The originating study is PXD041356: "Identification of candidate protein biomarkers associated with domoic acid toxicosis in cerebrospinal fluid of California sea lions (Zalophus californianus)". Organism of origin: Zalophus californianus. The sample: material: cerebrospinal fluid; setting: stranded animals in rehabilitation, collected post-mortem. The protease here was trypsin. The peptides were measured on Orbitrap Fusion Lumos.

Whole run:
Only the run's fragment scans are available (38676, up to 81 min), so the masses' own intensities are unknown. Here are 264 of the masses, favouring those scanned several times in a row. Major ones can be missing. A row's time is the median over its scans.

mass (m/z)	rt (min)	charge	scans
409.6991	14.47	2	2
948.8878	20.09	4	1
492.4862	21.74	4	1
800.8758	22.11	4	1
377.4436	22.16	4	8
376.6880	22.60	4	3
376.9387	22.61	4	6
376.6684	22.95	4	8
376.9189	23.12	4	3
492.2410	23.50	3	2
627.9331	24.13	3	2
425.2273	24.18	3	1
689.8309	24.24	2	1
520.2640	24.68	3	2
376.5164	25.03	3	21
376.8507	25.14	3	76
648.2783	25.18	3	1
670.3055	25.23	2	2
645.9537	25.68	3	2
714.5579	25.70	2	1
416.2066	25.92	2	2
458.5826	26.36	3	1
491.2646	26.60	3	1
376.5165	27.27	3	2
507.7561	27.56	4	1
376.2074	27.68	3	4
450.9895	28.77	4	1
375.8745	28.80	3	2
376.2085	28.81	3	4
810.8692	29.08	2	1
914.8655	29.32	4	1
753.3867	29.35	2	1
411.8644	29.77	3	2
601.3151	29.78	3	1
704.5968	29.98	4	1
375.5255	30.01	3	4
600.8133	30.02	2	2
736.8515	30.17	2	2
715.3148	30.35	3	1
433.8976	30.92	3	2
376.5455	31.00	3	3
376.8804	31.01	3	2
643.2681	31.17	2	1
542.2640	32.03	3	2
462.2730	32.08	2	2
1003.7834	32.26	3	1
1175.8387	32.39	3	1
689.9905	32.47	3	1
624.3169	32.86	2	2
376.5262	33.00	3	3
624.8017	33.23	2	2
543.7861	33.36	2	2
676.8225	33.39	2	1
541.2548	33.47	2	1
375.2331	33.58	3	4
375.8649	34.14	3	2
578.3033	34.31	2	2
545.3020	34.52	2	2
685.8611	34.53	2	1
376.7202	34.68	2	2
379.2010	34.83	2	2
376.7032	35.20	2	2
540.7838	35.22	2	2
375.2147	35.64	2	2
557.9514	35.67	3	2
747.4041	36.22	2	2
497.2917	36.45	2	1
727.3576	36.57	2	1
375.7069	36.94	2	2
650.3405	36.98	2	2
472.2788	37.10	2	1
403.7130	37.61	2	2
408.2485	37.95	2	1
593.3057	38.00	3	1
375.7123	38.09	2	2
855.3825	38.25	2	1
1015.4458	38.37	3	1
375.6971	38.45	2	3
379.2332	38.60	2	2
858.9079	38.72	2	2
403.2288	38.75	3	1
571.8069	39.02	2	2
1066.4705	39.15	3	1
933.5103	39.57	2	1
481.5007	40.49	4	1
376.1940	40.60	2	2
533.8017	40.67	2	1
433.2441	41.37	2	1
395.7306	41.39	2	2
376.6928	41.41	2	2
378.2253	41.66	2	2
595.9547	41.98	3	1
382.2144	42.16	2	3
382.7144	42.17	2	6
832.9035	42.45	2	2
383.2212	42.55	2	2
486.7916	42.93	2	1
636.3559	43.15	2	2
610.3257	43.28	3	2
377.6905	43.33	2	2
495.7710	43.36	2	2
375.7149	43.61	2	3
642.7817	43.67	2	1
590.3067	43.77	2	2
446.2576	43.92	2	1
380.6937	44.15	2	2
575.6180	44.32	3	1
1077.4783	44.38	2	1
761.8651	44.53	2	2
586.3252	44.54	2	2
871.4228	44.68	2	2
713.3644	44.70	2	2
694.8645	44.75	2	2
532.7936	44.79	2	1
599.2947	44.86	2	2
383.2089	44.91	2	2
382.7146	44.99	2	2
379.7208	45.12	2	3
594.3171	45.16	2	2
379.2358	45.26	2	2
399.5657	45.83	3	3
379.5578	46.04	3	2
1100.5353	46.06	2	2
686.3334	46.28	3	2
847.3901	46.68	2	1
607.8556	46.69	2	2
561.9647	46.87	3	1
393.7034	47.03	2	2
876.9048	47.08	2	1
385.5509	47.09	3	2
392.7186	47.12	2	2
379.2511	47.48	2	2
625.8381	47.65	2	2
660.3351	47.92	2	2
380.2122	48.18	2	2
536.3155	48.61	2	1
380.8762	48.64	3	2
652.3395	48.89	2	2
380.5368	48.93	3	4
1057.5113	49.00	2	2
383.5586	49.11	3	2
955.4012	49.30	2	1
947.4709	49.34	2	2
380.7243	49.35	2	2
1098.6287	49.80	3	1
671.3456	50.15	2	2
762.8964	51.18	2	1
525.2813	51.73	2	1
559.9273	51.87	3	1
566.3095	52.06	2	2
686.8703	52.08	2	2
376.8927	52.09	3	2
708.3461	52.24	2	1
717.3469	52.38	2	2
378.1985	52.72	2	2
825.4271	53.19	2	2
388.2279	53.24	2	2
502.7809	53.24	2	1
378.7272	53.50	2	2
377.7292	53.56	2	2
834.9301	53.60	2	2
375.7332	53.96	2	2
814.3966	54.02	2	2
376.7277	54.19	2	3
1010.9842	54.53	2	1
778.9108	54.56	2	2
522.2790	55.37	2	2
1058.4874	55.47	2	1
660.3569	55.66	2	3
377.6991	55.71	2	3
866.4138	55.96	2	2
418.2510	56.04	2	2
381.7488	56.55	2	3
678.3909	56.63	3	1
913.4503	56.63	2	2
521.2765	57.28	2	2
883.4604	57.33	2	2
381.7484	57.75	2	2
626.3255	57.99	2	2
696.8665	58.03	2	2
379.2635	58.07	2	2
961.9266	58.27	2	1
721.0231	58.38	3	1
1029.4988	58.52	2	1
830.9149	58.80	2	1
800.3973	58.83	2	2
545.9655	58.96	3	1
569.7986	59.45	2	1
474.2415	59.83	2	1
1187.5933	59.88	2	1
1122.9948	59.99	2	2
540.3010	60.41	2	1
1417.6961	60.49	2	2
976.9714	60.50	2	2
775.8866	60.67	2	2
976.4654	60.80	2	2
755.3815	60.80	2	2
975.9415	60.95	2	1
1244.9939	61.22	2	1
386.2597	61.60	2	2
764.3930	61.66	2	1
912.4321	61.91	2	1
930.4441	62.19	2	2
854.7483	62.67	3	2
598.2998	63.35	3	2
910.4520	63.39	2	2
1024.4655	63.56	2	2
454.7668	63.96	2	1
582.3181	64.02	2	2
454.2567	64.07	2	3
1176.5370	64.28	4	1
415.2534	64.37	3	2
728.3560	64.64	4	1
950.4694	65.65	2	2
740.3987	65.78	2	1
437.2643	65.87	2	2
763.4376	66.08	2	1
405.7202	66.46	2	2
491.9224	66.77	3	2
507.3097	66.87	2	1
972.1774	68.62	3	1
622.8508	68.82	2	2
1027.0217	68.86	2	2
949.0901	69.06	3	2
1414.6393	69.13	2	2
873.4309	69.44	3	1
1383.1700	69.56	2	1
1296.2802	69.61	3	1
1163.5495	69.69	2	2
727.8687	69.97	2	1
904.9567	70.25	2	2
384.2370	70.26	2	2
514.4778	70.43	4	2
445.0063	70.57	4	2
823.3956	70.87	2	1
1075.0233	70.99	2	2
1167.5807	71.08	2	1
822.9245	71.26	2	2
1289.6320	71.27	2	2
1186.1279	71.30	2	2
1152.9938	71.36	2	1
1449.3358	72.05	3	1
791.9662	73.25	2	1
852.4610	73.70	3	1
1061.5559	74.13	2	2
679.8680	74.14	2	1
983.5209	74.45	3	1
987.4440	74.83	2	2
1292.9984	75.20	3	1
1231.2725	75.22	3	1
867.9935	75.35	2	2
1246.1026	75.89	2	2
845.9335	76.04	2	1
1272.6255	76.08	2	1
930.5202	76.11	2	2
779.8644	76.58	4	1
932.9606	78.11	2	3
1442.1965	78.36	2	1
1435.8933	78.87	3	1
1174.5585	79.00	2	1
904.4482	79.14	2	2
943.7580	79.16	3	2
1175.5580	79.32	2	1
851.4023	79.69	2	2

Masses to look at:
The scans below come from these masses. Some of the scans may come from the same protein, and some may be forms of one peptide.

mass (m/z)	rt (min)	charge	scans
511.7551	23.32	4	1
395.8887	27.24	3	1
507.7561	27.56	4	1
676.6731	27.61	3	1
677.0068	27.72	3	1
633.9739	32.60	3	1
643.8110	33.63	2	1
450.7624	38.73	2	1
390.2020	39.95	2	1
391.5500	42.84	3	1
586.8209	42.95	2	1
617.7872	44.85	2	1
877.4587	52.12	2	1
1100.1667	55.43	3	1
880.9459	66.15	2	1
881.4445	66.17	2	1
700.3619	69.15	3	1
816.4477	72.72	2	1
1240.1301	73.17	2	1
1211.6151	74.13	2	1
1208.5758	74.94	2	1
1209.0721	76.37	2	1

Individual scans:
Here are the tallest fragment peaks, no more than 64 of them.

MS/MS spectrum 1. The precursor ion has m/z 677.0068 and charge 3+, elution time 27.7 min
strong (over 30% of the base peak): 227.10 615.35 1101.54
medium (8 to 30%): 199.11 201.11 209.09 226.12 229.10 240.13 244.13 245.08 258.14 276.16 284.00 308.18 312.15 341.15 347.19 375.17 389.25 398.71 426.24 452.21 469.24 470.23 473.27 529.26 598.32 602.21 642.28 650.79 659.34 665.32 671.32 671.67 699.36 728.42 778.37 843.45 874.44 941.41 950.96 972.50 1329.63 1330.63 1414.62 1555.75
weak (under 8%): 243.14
Suggested sequence: KDTKPEPMEEDLPENKK via the M+1 peak [confident]
Protein: Stress-induced-phosphoprotein 1 (STIP1, A0A6J2BX32)
Peak annotations: [(389.25, "y3"), (615.35, "y5"), (308.18, "y5 2+"), (728.42, "y6"), (843.45, "y7"), (972.50, "y8"), (1101.54, "y9"), (1329.63, "y11"), (665.32, "y11 2+"), (1555.75, "y13"), (778.37, "y13 2+"), (244.13, "b2"), (473.27, "b4"), (699.36, "b6"), (398.71, "b7 2+"), (650.79, "b11 2+"), (598.32, "y5-NH3"), (226.12, "b2-H2O"), (227.10, "b2-NH3"), (642.28, "b11-NH3 2+"), (201.11, "internal-PM-CO"), (229.10, "internal-PM"), (243.14, "internal-NK"), (245.08, "internal-ED"), (341.15, "internal-PEN"), (469.24, "internal-PENK"), (602.21, "internal-PMEED"), (1330.63, "y11 13C")]

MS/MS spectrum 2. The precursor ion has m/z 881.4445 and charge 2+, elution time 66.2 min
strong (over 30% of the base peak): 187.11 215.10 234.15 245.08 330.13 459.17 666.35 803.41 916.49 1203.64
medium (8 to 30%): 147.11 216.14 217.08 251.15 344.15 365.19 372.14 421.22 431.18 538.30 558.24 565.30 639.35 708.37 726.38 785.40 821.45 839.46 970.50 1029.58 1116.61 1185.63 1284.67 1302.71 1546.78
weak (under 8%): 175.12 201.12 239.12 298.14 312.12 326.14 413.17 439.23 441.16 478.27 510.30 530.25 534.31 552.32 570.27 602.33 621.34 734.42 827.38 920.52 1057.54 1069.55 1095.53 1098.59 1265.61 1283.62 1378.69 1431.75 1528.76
Suggested sequence: DVDEVSSLLHTSIMSK via the M+1 peak [confident]
Protein: T-complex protein 1 subunit theta (CCT8, A0A6J2CKK1)
Peak annotations: [(147.11, "y1"), (234.15, "y2"), (365.19, "y3"), (478.27, "y4"), (565.30, "y5"), (666.35, "y6"), (803.41, "y7"), (916.49, "y8"), (1029.58, "y9"), (1116.61, "y10"), (1203.64, "y11"), (602.33, "y11 2+"), (1302.71, "y12"), (1431.75, "y13"), (1546.78, "y14"), (215.10, "b2"), (330.13, "b3"), (459.17, "b4"), (558.24, "b5"), (1095.53, "b10"), (1283.62, "b12"), (216.14, "y2-H2O"), (785.40, "y7-H2O"), (1185.63, "y11-H2O"), (312.12, "b3-H2O"), (441.16, "b4-H2O"), (827.38, "b8-H2O"), (1265.61, "b12-H2O"), (1378.69, "b13-H2O"), (187.11, "a2"), (431.18, "a4"), (530.25, "a5"), (201.12, "internal-SL"), (217.08, "internal-DE-CO"), (239.12, "internal-HT"), (245.08, "internal-DE"), (251.15, "internal-LH"), (344.15, "internal-VDE"), (439.23, "internal-LHTS")]

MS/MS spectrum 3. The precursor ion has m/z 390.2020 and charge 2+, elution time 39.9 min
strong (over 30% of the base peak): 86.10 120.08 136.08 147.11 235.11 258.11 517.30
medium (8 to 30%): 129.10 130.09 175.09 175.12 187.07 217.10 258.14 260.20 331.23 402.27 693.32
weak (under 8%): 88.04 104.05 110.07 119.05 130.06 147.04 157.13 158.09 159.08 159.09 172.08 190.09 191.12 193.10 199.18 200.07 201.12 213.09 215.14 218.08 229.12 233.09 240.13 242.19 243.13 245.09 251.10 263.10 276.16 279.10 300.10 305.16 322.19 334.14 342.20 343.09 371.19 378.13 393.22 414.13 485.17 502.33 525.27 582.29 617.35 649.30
Suggested sequence: DFDAALK [confident]
Protein: Stress-induced-phosphoprotein 1 (STIP1, A0A6J2BX32)
Peak annotations: [(147.11, "y1"), (260.20, "y2"), (331.23, "y3"), (402.27, "y4"), (517.30, "y5"), (263.10, "b2"), (378.13, "b3"), (129.10, "y1-H2O"), (130.09, "y1-NH3"), (242.19, "y2-H2O"), (245.09, "b2-H2O"), (88.04, "a1"), (235.11, "a2"), (159.08, "internal-DA-CO"), (187.07, "internal-DA"), (258.11, "internal-DAA"), (334.14, "internal-FDA"), (371.19, "internal-DAAL"), (86.10, "L/I immonium"), (120.08, "F immonium")]

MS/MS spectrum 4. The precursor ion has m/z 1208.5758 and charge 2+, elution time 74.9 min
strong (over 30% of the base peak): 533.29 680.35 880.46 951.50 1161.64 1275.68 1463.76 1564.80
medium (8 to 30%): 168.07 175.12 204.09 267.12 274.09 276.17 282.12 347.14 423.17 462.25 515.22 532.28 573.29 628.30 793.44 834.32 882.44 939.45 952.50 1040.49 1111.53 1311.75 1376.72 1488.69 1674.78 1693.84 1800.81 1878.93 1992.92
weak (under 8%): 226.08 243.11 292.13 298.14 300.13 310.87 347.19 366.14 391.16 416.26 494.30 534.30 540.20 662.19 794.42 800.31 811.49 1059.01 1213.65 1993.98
Suggested sequence: MYQNGQETSTNPIASIFAWTR via the M+1 peak [possible]; alternatively MYQN(+0.98)GQETSTNPIASIFAWTR [possible]
Deamidation and a 13C precursor both add about 1 Da.
Protein: Isocitrate dehydrogenase [NADP] (IDH1, A0A6J2CR80)
Peak annotations (first sequence): [(175.12, "y1"), (276.17, "y2"), (462.25, "y3"), (533.29, "y4"), (680.35, "y5"), (793.44, "y6"), (880.46, "y7"), (951.50, "y8"), (1161.64, "y10"), (1275.68, "y11"), (1376.72, "y12"), (1463.76, "y13"), (1564.80, "y14"), (1693.84, "y15"), (1878.93, "y17"), (423.17, "b3"), (834.32, "b7-NH3"), (267.12, "a2"), (243.11, "internal-QN"), (292.13, "internal-YQ"), (300.13, "internal-QNG")]

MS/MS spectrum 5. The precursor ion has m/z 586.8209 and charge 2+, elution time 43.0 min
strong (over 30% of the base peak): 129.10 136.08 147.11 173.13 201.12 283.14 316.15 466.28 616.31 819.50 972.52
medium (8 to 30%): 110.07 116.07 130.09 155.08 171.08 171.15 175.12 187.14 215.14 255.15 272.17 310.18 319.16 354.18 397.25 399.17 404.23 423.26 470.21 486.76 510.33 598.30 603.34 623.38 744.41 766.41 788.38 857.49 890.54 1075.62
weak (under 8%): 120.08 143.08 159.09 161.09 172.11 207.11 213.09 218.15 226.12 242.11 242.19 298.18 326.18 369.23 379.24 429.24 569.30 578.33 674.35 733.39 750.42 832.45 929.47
Suggested sequence: TVDLKPDWAK [confident]
Protein: Stress-induced-phosphoprotein 1 (STIP1, A0A6J2BX32)
Peak annotations: [(147.11, "y1"), (218.15, "y2"), (404.23, "y3"), (616.31, "y5"), (744.41, "y6"), (857.49, "y7"), (972.52, "y8"), (486.76, "y8 2+"), (201.12, "b2"), (316.15, "b3"), (129.10, "y1-H2O"), (130.09, "y1-NH3"), (598.30, "y5-H2O"), (173.13, "a2"), (399.17, "internal-PDW"), (470.21, "internal-PDWA"), (159.09, "W immonium")]

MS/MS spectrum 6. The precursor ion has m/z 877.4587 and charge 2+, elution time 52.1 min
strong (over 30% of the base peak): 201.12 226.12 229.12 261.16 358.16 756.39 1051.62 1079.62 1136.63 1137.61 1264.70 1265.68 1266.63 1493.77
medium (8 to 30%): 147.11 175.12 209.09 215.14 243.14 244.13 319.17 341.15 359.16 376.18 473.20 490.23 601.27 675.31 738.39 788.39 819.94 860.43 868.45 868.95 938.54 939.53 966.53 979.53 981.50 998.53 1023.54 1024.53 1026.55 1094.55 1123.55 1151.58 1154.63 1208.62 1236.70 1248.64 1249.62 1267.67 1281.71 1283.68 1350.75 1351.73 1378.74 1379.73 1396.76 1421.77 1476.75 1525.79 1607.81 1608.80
Suggested sequence: DLEIERPLLGQNDNK [confident]
Protein: Protein NDRG3 isoform X3 (NDRG3, A0A6J2FEQ4)
Peak annotations: [(147.11, "y1"), (261.16, "y2"), (376.18, "y3"), (490.23, "y4"), (675.31, "y6"), (788.39, "y7"), (998.53, "y9"), (1154.63, "y10"), (1283.68, "y11"), (1396.76, "y12"), (1525.79, "y13"), (819.94, "y14 2+"), (229.12, "b2"), (358.16, "b3"), (756.39, "b6"), (966.53, "b8"), (1079.62, "b9"), (1136.63, "b10"), (1264.70, "b11"), (1378.74, "b12"), (1493.77, "b13"), (1607.81, "b14"), (244.13, "y2-NH3"), (359.16, "y3-NH3"), (473.20, "y4-NH3"), (981.50, "y9-NH3"), (1137.61, "y10-NH3"), (1265.68, "y11-H2O"), (1266.63, "y11-NH3"), (1379.73, "y12-NH3"), (738.39, "b6-H2O"), (1476.75, "b13-NH3"), (201.12, "a2"), (938.54, "a8"), (1051.62, "a9"), (1236.70, "a11"), (1350.75, "a12"), (868.45, "precursor-H2O 2+"), (868.95, "precursor-NH3 2+")]

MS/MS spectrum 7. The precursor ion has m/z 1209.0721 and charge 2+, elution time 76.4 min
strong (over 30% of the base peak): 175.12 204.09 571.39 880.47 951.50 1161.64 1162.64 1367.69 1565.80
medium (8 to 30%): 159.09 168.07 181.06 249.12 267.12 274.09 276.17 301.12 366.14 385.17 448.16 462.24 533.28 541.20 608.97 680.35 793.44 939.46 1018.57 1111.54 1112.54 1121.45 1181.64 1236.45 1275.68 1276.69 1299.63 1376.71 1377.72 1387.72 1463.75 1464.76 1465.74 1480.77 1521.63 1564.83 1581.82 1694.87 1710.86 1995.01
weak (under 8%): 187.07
Suggested sequence: MYQNGQETSTN(+0.98)PIASIFAWTR via the M+1 peak [likely]; alternatively MYQN(+0.98)GQETSTNPIASIFAWTR via the M+1 peak [unlikely]
Protein: Isocitrate dehydrogenase [NADP] (IDH1, A0A6J2CR80)
Peak annotations (first sequence): [(175.12, "y1"), (276.17, "y2"), (462.24, "y3"), (533.28, "y4"), (680.35, "y5"), (793.44, "y6"), (880.47, "y7"), (951.50, "y8"), (1161.64, "y10"), (1276.69, "y11"), (1377.72, "y12"), (1464.76, "y13"), (1565.80, "y14"), (267.12, "a2"), (159.09, "W immonium"), (1162.64, "y10 13C")]

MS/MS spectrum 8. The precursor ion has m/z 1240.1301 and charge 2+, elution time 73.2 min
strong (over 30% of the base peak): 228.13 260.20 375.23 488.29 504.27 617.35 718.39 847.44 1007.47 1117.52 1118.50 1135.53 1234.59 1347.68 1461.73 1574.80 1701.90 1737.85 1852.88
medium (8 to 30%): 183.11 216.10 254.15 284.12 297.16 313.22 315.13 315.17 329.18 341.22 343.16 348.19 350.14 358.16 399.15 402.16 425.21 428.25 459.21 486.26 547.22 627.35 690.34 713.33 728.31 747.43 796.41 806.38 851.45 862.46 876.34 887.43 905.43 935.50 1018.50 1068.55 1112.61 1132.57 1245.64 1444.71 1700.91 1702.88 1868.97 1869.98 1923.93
Suggested sequence: AGVLSQADYLNLVQC(+57.02)ETLEDLK [confident]
Protein: V-type proton ATPase subunit (ATP6V0D1, A0A6J2F3K1)
Peak annotations: [(260.20, "y2"), (375.23, "y3"), (504.27, "y4"), (617.35, "y5"), (718.39, "y6"), (847.44, "y7"), (1007.47, "y8"), (1135.53, "y9"), (1234.59, "y10"), (1347.68, "y11"), (1461.73, "y12"), (1574.80, "y13"), (1737.85, "y14"), (1852.88, "y15"), (1923.93, "y16"), (228.13, "b3"), (341.22, "b4"), (428.25, "b5"), (627.35, "b7"), (905.43, "b9"), (1018.50, "b10"), (1132.57, "b11"), (1245.64, "b12"), (486.26, "y4-H2O"), (1117.52, "y9-H2O"), (1118.50, "y9-NH3"), (1444.71, "y12-NH3"), (887.43, "b9-H2O"), (313.22, "a4"), (216.10, "internal-SQ"), (315.13, "internal-QAD"), (329.18, "internal-LSQ"), (350.14, "internal-ADY"), (358.16, "internal-LED")]

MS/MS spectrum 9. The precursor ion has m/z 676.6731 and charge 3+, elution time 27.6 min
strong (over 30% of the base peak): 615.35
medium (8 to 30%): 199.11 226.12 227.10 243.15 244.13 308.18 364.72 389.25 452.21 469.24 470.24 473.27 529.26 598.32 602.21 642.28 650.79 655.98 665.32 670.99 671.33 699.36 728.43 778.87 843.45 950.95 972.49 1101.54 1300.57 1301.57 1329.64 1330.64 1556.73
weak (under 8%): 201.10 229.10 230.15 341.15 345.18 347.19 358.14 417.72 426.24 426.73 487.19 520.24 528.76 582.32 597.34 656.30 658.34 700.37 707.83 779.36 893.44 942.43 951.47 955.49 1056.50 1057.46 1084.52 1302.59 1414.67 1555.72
Suggested sequence: KDTKPEPMEEDLPENKK [confident]
Protein: Stress-induced-phosphoprotein 1 (STIP1, A0A6J2BX32)
Peak annotations: [(389.25, "y3"), (615.35, "y5"), (308.18, "y5 2+"), (728.43, "y6"), (364.72, "y6 2+"), (843.45, "y7"), (972.49, "y8"), (1101.54, "y9"), (1329.64, "y11"), (665.32, "y11 2+"), (1555.72, "y13"), (244.13, "b2"), (345.18, "b3"), (473.27, "b4"), (699.36, "b6"), (1056.50, "b9"), (528.76, "b9 2+"), (1300.57, "b11"), (650.79, "b11 2+"), (597.34, "y5-H2O"), (598.32, "y5-NH3"), (1084.52, "y9-NH3"), (656.30, "y11-H2O 2+"), (226.12, "b2-H2O"), (227.10, "b2-NH3"), (520.24, "b9-NH3 2+"), (642.28, "b11-NH3 2+"), (670.99, "precursor-NH3 3+"), (201.10, "internal-PM-CO"), (229.10, "internal-PM"), (230.15, "internal-TK"), (243.15, "internal-NK"), (341.15, "internal-PEN"), (358.14, "internal-EPM"), (469.24, "internal-PENK"), (487.19, "internal-EPME"), (602.21, "internal-PMEED"), (1301.57, "b11 13C"), (1330.64, "y11 13C"), (1556.73, "y13 13C")]

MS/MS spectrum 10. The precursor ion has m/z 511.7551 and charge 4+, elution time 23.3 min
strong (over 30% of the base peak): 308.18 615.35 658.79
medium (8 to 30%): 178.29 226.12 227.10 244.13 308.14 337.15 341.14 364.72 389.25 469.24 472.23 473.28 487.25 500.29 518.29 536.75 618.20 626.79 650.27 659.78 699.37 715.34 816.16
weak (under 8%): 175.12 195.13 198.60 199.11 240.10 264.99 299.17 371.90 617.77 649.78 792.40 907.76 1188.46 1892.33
Compared with scan 9, the neutral mass is about 15.99 Da heavier. Shared peaks include that scan's b2, b6, y3, y5, y5 2+ and y6 2+. Shifted by that mass, divided by the ion's charge: that scan's b9 2+ to 536.75, b11 2+ to 658.79.
Suggested sequence: KDTKPEPM(+15.99)EEDLPENKK [confident]
Protein: Stress-induced-phosphoprotein 1 (STIP1, A0A6J2BX32)
Peak annotations: [(389.25, "y3"), (195.13, "y3 2+"), (518.29, "y4"), (615.35, "y5"), (308.18, "y5 2+"), (364.72, "y6 2+"), (244.13, "b2"), (699.37, "b6"), (472.23, "b8 2+"), (536.75, "b9 2+"), (658.79, "b11 2+"), (500.29, "y4-H2O"), (299.17, "y5-H2O 2+"), (226.12, "b2-H2O"), (227.10, "b2-NH3"), (649.78, "b11-H2O 2+"), (650.27, "b11-NH3 2+"), (341.14, "internal-PEN"), (469.24, "internal-PENK")]

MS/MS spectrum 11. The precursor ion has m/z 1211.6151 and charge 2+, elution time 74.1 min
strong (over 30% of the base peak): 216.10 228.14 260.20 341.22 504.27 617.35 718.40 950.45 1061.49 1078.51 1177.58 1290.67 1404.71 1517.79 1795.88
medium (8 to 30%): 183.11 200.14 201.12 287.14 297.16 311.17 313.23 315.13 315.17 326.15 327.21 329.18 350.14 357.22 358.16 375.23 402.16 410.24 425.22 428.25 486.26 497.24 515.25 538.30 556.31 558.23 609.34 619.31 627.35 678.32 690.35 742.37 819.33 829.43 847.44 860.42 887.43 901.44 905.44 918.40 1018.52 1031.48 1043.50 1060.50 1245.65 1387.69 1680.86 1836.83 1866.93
Compared with scan 8, this peptide measures about 57.03 Da lighter. Shared peaks include that scan's b10, b12, y2, y3, y4, y5, y6 and y7. Moved by the same mass: scan 8's y8 to 950.45, y9 to 1078.51, y10 to 1177.58, y11 to 1290.67, y12 to 1404.71.
Suggested sequence: AGVLSQADYLNLVQCETLEDLK [confident]
Protein: V-type proton ATPase subunit (ATP6V0D1, A0A6J2F3K1)
Peak annotations: [(260.20, "y2"), (375.23, "y3"), (504.27, "y4"), (617.35, "y5"), (718.40, "y6"), (847.44, "y7"), (950.45, "y8"), (1078.51, "y9"), (1177.58, "y10"), (1290.67, "y11"), (1404.71, "y12"), (1517.79, "y13"), (1680.86, "y14"), (1795.88, "y15"), (1866.93, "y16"), (228.14, "b3"), (341.22, "b4"), (428.25, "b5"), (556.31, "b6"), (627.35, "b7"), (742.37, "b8"), (905.44, "b9"), (1018.52, "b10"), (1245.65, "b12"), (357.22, "y3-H2O"), (486.26, "y4-H2O"), (829.43, "y7-H2O"), (1060.50, "y9-H2O"), (1061.49, "y9-NH3"), (1387.69, "y12-NH3"), (410.24, "b5-H2O"), (538.30, "b6-H2O"), (609.34, "b7-H2O"), (887.43, "b9-H2O"), (200.14, "a3"), (313.23, "a4"), (183.11, "internal-LS-H2O"), (201.12, "internal-LS"), (216.10, "internal-SQ"), (287.14, "internal-SQA"), (311.17, "internal-LSQ-H2O"), (315.13, "internal-QAD"), (327.21, "internal-NLV"), (329.18, "internal-LSQ"), (350.14, "internal-ADY"), (358.16, "internal-LED"), (402.16, "internal-SQAD")]

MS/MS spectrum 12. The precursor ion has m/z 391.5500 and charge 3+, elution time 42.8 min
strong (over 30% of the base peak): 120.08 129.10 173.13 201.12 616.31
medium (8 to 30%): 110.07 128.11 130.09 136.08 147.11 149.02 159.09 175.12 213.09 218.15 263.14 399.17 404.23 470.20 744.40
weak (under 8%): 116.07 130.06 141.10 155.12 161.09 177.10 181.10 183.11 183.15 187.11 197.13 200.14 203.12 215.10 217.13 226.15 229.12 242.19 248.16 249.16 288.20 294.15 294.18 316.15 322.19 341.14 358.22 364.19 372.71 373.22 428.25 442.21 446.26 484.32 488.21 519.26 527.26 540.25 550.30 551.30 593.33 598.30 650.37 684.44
Same neutral mass as scan 5, at another charge and at about the same time. Shared peaks include that scan's b2, b3, y1, y2, y3, y5 and y6.
Suggested sequence: TVDLKPDWAK [confident]
Protein: Stress-induced-phosphoprotein 1 (STIP1, A0A6J2BX32)
Peak annotations: [(147.11, "y1"), (218.15, "y2"), (404.23, "y3"), (519.26, "y4"), (616.31, "y5"), (744.40, "y6"), (372.71, "y6 2+"), (201.12, "b2"), (316.15, "b3"), (129.10, "y1-H2O"), (130.09, "y1-NH3"), (200.14, "y2-H2O"), (598.30, "y5-H2O"), (364.19, "y6-NH3 2+"), (183.11, "b2-H2O"), (173.13, "a2"), (187.11, "internal-VD-CO"), (213.09, "internal-PD"), (215.10, "internal-VD"), (226.15, "internal-KP"), (229.12, "internal-DL"), (242.19, "internal-LK"), (399.17, "internal-PDW"), (470.20, "internal-PDWA"), (527.26, "internal-KPDW"), (159.09, "W immonium")]

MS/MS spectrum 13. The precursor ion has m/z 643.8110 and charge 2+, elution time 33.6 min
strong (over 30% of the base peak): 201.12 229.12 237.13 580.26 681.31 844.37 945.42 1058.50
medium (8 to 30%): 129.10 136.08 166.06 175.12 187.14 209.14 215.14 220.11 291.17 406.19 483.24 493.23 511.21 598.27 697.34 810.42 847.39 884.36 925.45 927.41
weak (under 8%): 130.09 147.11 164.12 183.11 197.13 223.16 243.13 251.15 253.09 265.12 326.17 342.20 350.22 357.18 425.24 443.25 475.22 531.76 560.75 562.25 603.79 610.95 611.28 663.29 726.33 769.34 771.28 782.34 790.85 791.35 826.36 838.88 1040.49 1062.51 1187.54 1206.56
Suggested sequence: VEITYTSSDGSK [confident]
Protein: Isocitrate dehydrogenase [NADP] (IDH1, A0A6J2CR80)
Peak annotations: [(147.11, "y1"), (291.17, "y3"), (406.19, "y4"), (493.23, "y5"), (580.26, "y6"), (681.31, "y7"), (844.37, "y8"), (945.42, "y9"), (1058.50, "y10"), (1187.54, "y11"), (229.12, "b2"), (342.20, "b3"), (443.25, "b4"), (129.10, "y1-H2O"), (130.09, "y1-NH3"), (475.22, "y5-H2O"), (562.25, "y6-H2O"), (663.29, "y7-H2O"), (826.36, "y8-H2O"), (927.41, "y9-H2O"), (1040.49, "y10-H2O"), (425.24, "b4-H2O"), (201.12, "a2"), (187.14, "internal-IT-CO"), (197.13, "internal-IT-H2O"), (215.14, "internal-IT"), (243.13, "internal-EI"), (265.12, "internal-TY"), (136.08, "Y immonium")]
Probable second peptide in the scan: VHLENMGSHDIVDGNHR/3 at m/z 643.97, with y1 175.12, b2 237.13, b3 350.22, y4 483.24, y5 598.27, y6 697.34, y7 810.42, y8 925.45, y9 1062.51, y11 1206.56

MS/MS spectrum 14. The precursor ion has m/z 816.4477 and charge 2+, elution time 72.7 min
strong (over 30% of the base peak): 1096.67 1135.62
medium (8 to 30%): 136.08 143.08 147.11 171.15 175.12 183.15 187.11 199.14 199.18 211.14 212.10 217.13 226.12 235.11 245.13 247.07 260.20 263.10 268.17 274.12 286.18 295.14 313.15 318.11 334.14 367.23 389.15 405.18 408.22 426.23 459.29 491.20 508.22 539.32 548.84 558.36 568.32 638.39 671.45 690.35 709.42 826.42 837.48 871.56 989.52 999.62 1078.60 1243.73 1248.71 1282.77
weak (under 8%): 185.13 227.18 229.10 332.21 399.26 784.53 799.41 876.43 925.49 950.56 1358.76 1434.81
Suggested sequence: AAMDFPGASIIVAQLK [confident]
Protein: Aminomethyltransferase (AMT, A0A6J2C239)
Peak annotations: [(147.11, "y1"), (260.20, "y2"), (459.29, "y4"), (558.36, "y5"), (671.45, "y6"), (784.53, "y7"), (871.56, "y8"), (999.62, "y10"), (1096.67, "y11"), (548.84, "y11 2+"), (1243.73, "y12"), (1358.76, "y13"), (143.08, "b2"), (274.12, "b3"), (389.15, "b4"), (226.12, "internal-PGA"), (313.15, "internal-PGAS"), (318.11, "internal-AMD"), (426.23, "internal-PGASI"), (491.20, "internal-MDFP"), (539.32, "internal-PGASII")]

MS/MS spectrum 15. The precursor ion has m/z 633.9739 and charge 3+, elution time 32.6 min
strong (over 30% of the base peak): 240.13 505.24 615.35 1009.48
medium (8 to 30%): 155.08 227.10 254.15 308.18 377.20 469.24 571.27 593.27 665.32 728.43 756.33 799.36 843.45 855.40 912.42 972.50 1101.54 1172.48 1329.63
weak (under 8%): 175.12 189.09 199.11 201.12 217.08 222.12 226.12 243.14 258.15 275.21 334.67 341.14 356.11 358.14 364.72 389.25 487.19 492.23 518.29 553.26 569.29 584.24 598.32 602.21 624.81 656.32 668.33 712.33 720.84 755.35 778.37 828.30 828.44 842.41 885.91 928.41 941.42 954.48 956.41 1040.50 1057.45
Relative to scan 9, the neutral mass is about 128.10 Da lighter. Recurring here: that scan's y5 2+, y6, y6 2+, y7, y8, y9, y11 and y11 2+. Moved by the same mass: scan 9's b3 to 217.08 (b2 here), b6 to 571.27 (b5 here), b9 to 928.41 (b8 here), b11 to 1172.48 (b10 here).
Suggested sequence: DTKPEPMEEDLPENKK [confident]
Protein: Stress-induced-phosphoprotein 1 (STIP1, A0A6J2BX32)
Peak annotations: [(275.21, "y2"), (389.25, "y3"), (518.29, "y4"), (615.35, "y5"), (308.18, "y5 2+"), (728.43, "y6"), (364.72, "y6 2+"), (843.45, "y7"), (972.50, "y8"), (1101.54, "y9"), (1329.63, "y11"), (665.32, "y11 2+"), (778.37, "y13 2+"), (842.41, "y14 2+"), (217.08, "b2"), (571.27, "b5"), (668.33, "b6"), (334.67, "b6 2+"), (799.36, "b7"), (928.41, "b8"), (1057.45, "b9"), (1172.48, "b10"), (756.33, "b13 2+"), (598.32, "y5-NH3"), (954.48, "y8-H2O"), (720.84, "y12-H2O 2+"), (553.26, "b5-H2O"), (189.09, "a2"), (199.11, "internal-PE-CO"), (227.10, "internal-PE"), (243.14, "internal-NK"), (341.14, "internal-PEN"), (358.14, "internal-EPM"), (469.24, "internal-PENK"), (487.19, "internal-EPME"), (584.24, "internal-PEPME"), (602.21, "internal-PMEED")]

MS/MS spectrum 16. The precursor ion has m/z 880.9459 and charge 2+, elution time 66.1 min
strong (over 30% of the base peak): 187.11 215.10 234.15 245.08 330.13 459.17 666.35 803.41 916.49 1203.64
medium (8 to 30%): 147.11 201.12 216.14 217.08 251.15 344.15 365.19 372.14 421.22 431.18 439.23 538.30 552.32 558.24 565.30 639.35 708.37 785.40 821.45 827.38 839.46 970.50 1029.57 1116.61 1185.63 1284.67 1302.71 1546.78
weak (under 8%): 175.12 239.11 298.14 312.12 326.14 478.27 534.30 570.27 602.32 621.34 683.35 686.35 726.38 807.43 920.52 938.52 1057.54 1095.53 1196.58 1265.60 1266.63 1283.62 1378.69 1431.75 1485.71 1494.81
Suggested sequence: DVDEVSSLLHTSIMSK [confident]
Protein: T-complex protein 1 subunit theta (CCT8, A0A6J2CKK1)
Peak annotations: [(147.11, "y1"), (234.15, "y2"), (365.19, "y3"), (478.27, "y4"), (565.30, "y5"), (666.35, "y6"), (803.41, "y7"), (916.49, "y8"), (1029.57, "y9"), (1116.61, "y10"), (1203.64, "y11"), (602.32, "y11 2+"), (1302.71, "y12"), (1431.75, "y13"), (1546.78, "y14"), (215.10, "b2"), (330.13, "b3"), (459.17, "b4"), (558.24, "b5"), (1095.53, "b10"), (1196.58, "b11"), (1283.62, "b12"), (216.14, "y2-H2O"), (785.40, "y7-H2O"), (1185.63, "y11-H2O"), (312.12, "b3-H2O"), (827.38, "b8-H2O"), (1265.60, "b12-H2O"), (1378.69, "b13-H2O"), (187.11, "a2"), (431.18, "a4"), (201.12, "internal-SL"), (217.08, "internal-DE-CO"), (239.11, "internal-HT"), (245.08, "internal-DE"), (251.15, "internal-LH"), (344.15, "internal-VDE"), (439.23, "internal-LHTS")]

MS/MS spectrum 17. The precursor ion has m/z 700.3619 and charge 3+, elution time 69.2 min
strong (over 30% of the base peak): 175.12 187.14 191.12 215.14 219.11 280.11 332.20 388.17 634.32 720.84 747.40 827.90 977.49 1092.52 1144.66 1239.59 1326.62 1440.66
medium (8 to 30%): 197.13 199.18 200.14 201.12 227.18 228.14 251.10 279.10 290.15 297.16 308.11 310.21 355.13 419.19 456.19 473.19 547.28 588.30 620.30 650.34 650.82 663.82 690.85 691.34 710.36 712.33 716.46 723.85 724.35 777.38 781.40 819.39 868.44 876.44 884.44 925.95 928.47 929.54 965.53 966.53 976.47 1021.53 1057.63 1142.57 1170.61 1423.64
Suggested sequence: AFIITINSFDTELSKEDR [confident]
Protein: V-type proton ATPase subunit (ATP6V0D1, A0A6J2F3K1)
Peak annotations: [(175.12, "y1"), (290.15, "y2"), (419.19, "y3"), (547.28, "y4"), (634.32, "y5"), (747.40, "y6"), (876.44, "y7"), (977.49, "y8"), (1092.52, "y9"), (1239.59, "y10"), (620.30, "y10 2+"), (1326.62, "y11"), (663.82, "y11 2+"), (1440.66, "y12"), (720.84, "y12 2+"), (777.38, "y13 2+"), (827.90, "y14 2+"), (884.44, "y15 2+"), (219.11, "b2"), (332.20, "b3"), (1423.64, "y12-NH3"), (712.33, "y12-NH3 2+"), (819.39, "y14-NH3 2+"), (191.12, "a2"), (187.14, "internal-IT-CO"), (197.13, "internal-IT-H2O"), (199.18, "internal-II-CO"), (200.14, "internal-IN-CO"), (201.12, "internal-LS"), (215.14, "internal-IT"), (227.18, "internal-II"), (228.14, "internal-IN")]

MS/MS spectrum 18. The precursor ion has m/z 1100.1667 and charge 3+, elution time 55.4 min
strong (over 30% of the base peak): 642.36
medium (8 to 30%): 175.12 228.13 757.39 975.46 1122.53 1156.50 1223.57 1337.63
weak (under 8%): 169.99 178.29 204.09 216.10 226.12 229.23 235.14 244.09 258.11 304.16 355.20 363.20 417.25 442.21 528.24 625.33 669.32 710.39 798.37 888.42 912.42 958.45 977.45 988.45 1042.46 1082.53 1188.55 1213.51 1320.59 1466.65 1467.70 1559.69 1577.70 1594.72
Suggested sequence: none found
Part of the spectrum fits: AGVYPEKDQAENEDGVQENTFSMDPQLER/3 at m/z 1099.50, with y1 175.12, b3 228.13, y2 304.16, y3 417.25, y5 642.36, y7 888.42, y8 975.46, y9 1122.53, b11 1188.55, y10 1223.57, y12 1466.65, y13 1594.72

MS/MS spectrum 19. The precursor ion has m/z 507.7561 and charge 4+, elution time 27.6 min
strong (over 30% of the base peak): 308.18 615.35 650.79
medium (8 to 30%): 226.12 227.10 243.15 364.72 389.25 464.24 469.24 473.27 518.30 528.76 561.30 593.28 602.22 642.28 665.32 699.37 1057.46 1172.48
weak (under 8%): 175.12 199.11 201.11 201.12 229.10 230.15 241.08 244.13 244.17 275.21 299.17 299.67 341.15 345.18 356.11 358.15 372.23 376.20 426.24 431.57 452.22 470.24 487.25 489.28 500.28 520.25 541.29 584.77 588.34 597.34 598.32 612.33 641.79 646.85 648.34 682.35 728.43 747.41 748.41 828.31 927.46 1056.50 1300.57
The same neutral mass as scan 9, at another charge and at about the same time. Shared peaks include that scan's b11, b11 2+, y3, y5, y5 2+, y6, y6 2+ and y11 2+.
Suggested sequence: KDTKPEPMEEDLPENKK [confident]
Protein: Stress-induced-phosphoprotein 1 (STIP1, A0A6J2BX32)
Peak annotations: [(275.21, "y2"), (389.25, "y3"), (518.30, "y4"), (615.35, "y5"), (308.18, "y5 2+"), (728.43, "y6"), (364.72, "y6 2+"), (665.32, "y11 2+"), (244.13, "b2"), (345.18, "b3"), (473.27, "b4"), (699.37, "b6"), (927.46, "b8"), (464.24, "b8 2+"), (1056.50, "b9"), (528.76, "b9 2+"), (593.28, "b10 2+"), (1300.57, "b11"), (650.79, "b11 2+"), (372.23, "y3-NH3"), (500.28, "y4-H2O"), (597.34, "y5-H2O"), (598.32, "y5-NH3"), (299.17, "y5-H2O 2+"), (226.12, "b2-H2O"), (227.10, "b2-NH3"), (682.35, "b6-NH3"), (520.25, "b9-NH3 2+"), (584.77, "b10-NH3 2+"), (641.79, "b11-H2O 2+"), (642.28, "b11-NH3 2+"), (201.11, "internal-PM-CO"), (229.10, "internal-PM"), (230.15, "internal-TK"), (243.15, "internal-NK"), (341.15, "internal-PEN"), (358.15, "internal-EPM"), (469.24, "internal-PENK"), (602.22, "internal-PMEED")]

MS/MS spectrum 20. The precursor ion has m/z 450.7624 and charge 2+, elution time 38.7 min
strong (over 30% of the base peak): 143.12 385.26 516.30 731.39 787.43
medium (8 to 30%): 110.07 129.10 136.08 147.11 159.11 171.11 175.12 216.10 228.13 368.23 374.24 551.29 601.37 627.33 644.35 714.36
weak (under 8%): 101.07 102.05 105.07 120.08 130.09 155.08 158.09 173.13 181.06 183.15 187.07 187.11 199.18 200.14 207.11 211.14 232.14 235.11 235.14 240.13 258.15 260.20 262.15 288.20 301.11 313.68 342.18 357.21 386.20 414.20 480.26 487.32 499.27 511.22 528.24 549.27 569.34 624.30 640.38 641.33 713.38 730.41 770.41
Suggested sequence: LGENLNIK [confident]
Protein: Isocitrate dehydrogenase [NADP] (IDH1, A0A6J2CR80)
Peak annotations: [(147.11, "y1"), (260.20, "y2"), (374.24, "y3"), (487.32, "y4"), (601.37, "y5"), (730.41, "y6"), (787.43, "y7"), (171.11, "b2"), (414.20, "b4"), (641.33, "b6"), (129.10, "y1-H2O"), (130.09, "y1-NH3"), (357.21, "y3-NH3"), (713.38, "y6-NH3"), (770.41, "y7-NH3"), (624.30, "b6-NH3"), (143.12, "a2"), (301.11, "internal-GEN"), (342.18, "internal-NLN"), (102.05, "E immonium")]
Probable second peptide in the scan: GISQMPLR/2 at m/z 451.25, with y1 175.12, b3 258.15, y2 288.20, y3 385.26, b4 386.20, y4 516.30, y5 644.35, y6 731.39

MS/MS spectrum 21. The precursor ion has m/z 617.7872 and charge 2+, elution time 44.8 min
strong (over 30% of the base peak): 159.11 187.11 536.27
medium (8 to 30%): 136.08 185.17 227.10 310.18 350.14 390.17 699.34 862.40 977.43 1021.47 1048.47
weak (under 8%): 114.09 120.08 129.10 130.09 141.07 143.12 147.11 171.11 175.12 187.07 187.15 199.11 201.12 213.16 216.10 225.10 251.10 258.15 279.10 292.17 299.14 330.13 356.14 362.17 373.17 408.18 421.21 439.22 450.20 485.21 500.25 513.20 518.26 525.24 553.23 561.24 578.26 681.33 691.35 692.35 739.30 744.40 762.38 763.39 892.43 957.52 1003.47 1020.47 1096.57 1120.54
Suggested sequence: SVADYYPEYK [confident]
Protein: V-type proton ATPase subunit (ATP6V0D1, A0A6J2F3K1)
Peak annotations: [(147.11, "y1"), (310.18, "y2"), (439.22, "y3"), (536.27, "y4"), (699.34, "y5"), (862.40, "y6"), (977.43, "y7"), (1048.47, "y8"), (187.11, "b2"), (258.15, "b3"), (373.17, "b4"), (129.10, "y1-H2O"), (130.09, "y1-NH3"), (292.17, "y2-H2O"), (421.21, "y3-H2O"), (518.26, "y4-H2O"), (681.33, "y5-H2O"), (159.11, "a2"), (143.12, "internal-VA-CO"), (171.11, "internal-VA"), (187.07, "internal-AD"), (199.11, "internal-PE-CO"), (227.10, "internal-PE"), (251.10, "internal-DY-CO"), (279.10, "internal-DY"), (350.14, "internal-ADY"), (390.17, "internal-YPE"), (513.20, "internal-ADYY"), (553.23, "internal-YYPE"), (136.08, "Y immonium")]

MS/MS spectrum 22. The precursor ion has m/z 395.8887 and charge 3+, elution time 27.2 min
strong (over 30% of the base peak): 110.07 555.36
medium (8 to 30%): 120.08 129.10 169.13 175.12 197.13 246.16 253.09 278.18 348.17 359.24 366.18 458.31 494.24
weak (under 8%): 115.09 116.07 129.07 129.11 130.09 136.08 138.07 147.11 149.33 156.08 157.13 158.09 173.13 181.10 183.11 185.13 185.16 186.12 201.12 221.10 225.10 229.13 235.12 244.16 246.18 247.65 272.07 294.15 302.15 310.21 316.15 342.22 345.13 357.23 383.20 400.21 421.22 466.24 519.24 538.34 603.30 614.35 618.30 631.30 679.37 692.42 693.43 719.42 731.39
Suggested sequence: HDLQHPVIAR [confident]
Protein: Contactin-associated protein-like 2 isoform X1 (CNTNAP2, A0A6J2BDM5)
Peak annotations: [(175.12, "y1"), (246.16, "y2"), (359.24, "y3"), (458.31, "y4"), (555.36, "y5"), (278.18, "y5 2+"), (692.42, "y6"), (253.09, "b2"), (366.18, "b3"), (494.24, "b4"), (631.30, "b5"), (316.15, "b5 2+"), (158.09, "y1-NH3"), (229.13, "y2-NH3"), (342.22, "y3-NH3"), (538.34, "y5-NH3"), (348.17, "b3-H2O"), (225.10, "a2"), (466.24, "a4"), (603.30, "a5"), (157.13, "internal-IA-CO"), (169.13, "internal-PV-CO"), (185.13, "internal-IA"), (197.13, "internal-PV"), (235.12, "internal-HP"), (310.21, "internal-PVI"), (110.07, "H immonium"), (129.11, "R immonium")]

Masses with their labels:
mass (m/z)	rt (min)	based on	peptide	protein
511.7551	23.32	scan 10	KDTKPEPM(+15.99)EEDLPENKK	STIP1
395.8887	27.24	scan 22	HDLQHPVIAR	CNTNAP2
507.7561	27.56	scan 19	KDTKPEPMEEDLPENKK	STIP1
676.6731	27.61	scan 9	KDTKPEPMEEDLPENKK	STIP1
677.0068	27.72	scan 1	KDTKPEPMEEDLPENKK via the M+1 peak	STIP1
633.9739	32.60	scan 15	DTKPEPMEEDLPENKK	STIP1
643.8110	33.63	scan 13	VEITYTSSDGSK	IDH1
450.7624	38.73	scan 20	LGENLNIK	IDH1
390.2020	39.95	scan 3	DFDAALK	STIP1
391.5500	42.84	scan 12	TVDLKPDWAK	STIP1
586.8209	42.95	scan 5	TVDLKPDWAK	STIP1
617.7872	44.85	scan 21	SVADYYPEYK	ATP6V0D1
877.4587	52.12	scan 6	DLEIERPLLGQNDNK	NDRG3
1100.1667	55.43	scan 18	unassigned	-
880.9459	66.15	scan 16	DVDEVSSLLHTSIMSK	CCT8
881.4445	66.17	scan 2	DVDEVSSLLHTSIMSK via the M+1 peak	CCT8
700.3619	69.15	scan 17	AFIITINSFDTELSKEDR	ATP6V0D1
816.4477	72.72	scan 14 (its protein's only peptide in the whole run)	AAMDFPGASIIVAQLK	AMT (rests on one peptide)
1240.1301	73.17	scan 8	AGVLSQADYLNLVQC(+57.02)ETLEDLK	ATP6V0D1
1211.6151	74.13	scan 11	AGVLSQADYLNLVQCETLEDLK	ATP6V0D1
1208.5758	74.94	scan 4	MYQNGQETSTNPIASIFAWTR via the M+1 peak (uncertain)	IDH1
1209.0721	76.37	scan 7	MYQNGQETSTN(+0.98)PIASIFAWTR via the M+1 peak (uncertain)	IDH1

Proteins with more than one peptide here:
- Scans 1, 3, 5, 9, 10, 12, 15 and 19: 4 peptides of Stress-induced-phosphoprotein 1 (STIP1, A0A6J2BX32). These scans cover residues 64-73, 207-223 and 240-246 of its 543 residues.
- Scans 4, 7, 13 and 20: 3 peptides of Isocitrate dehydrogenase [NADP] (IDH1, A0A6J2CR80). These scans cover residues 152-163, 318-338 and 401-408 of its 414 residues.
- Scans 8, 11, 17 and 21: 3 peptides of V-type proton ATPase subunit (ATP6V0D1, A0A6J2F3K1). These scans cover residues 25-46, 220-237 and 266-275 of its 351 residues.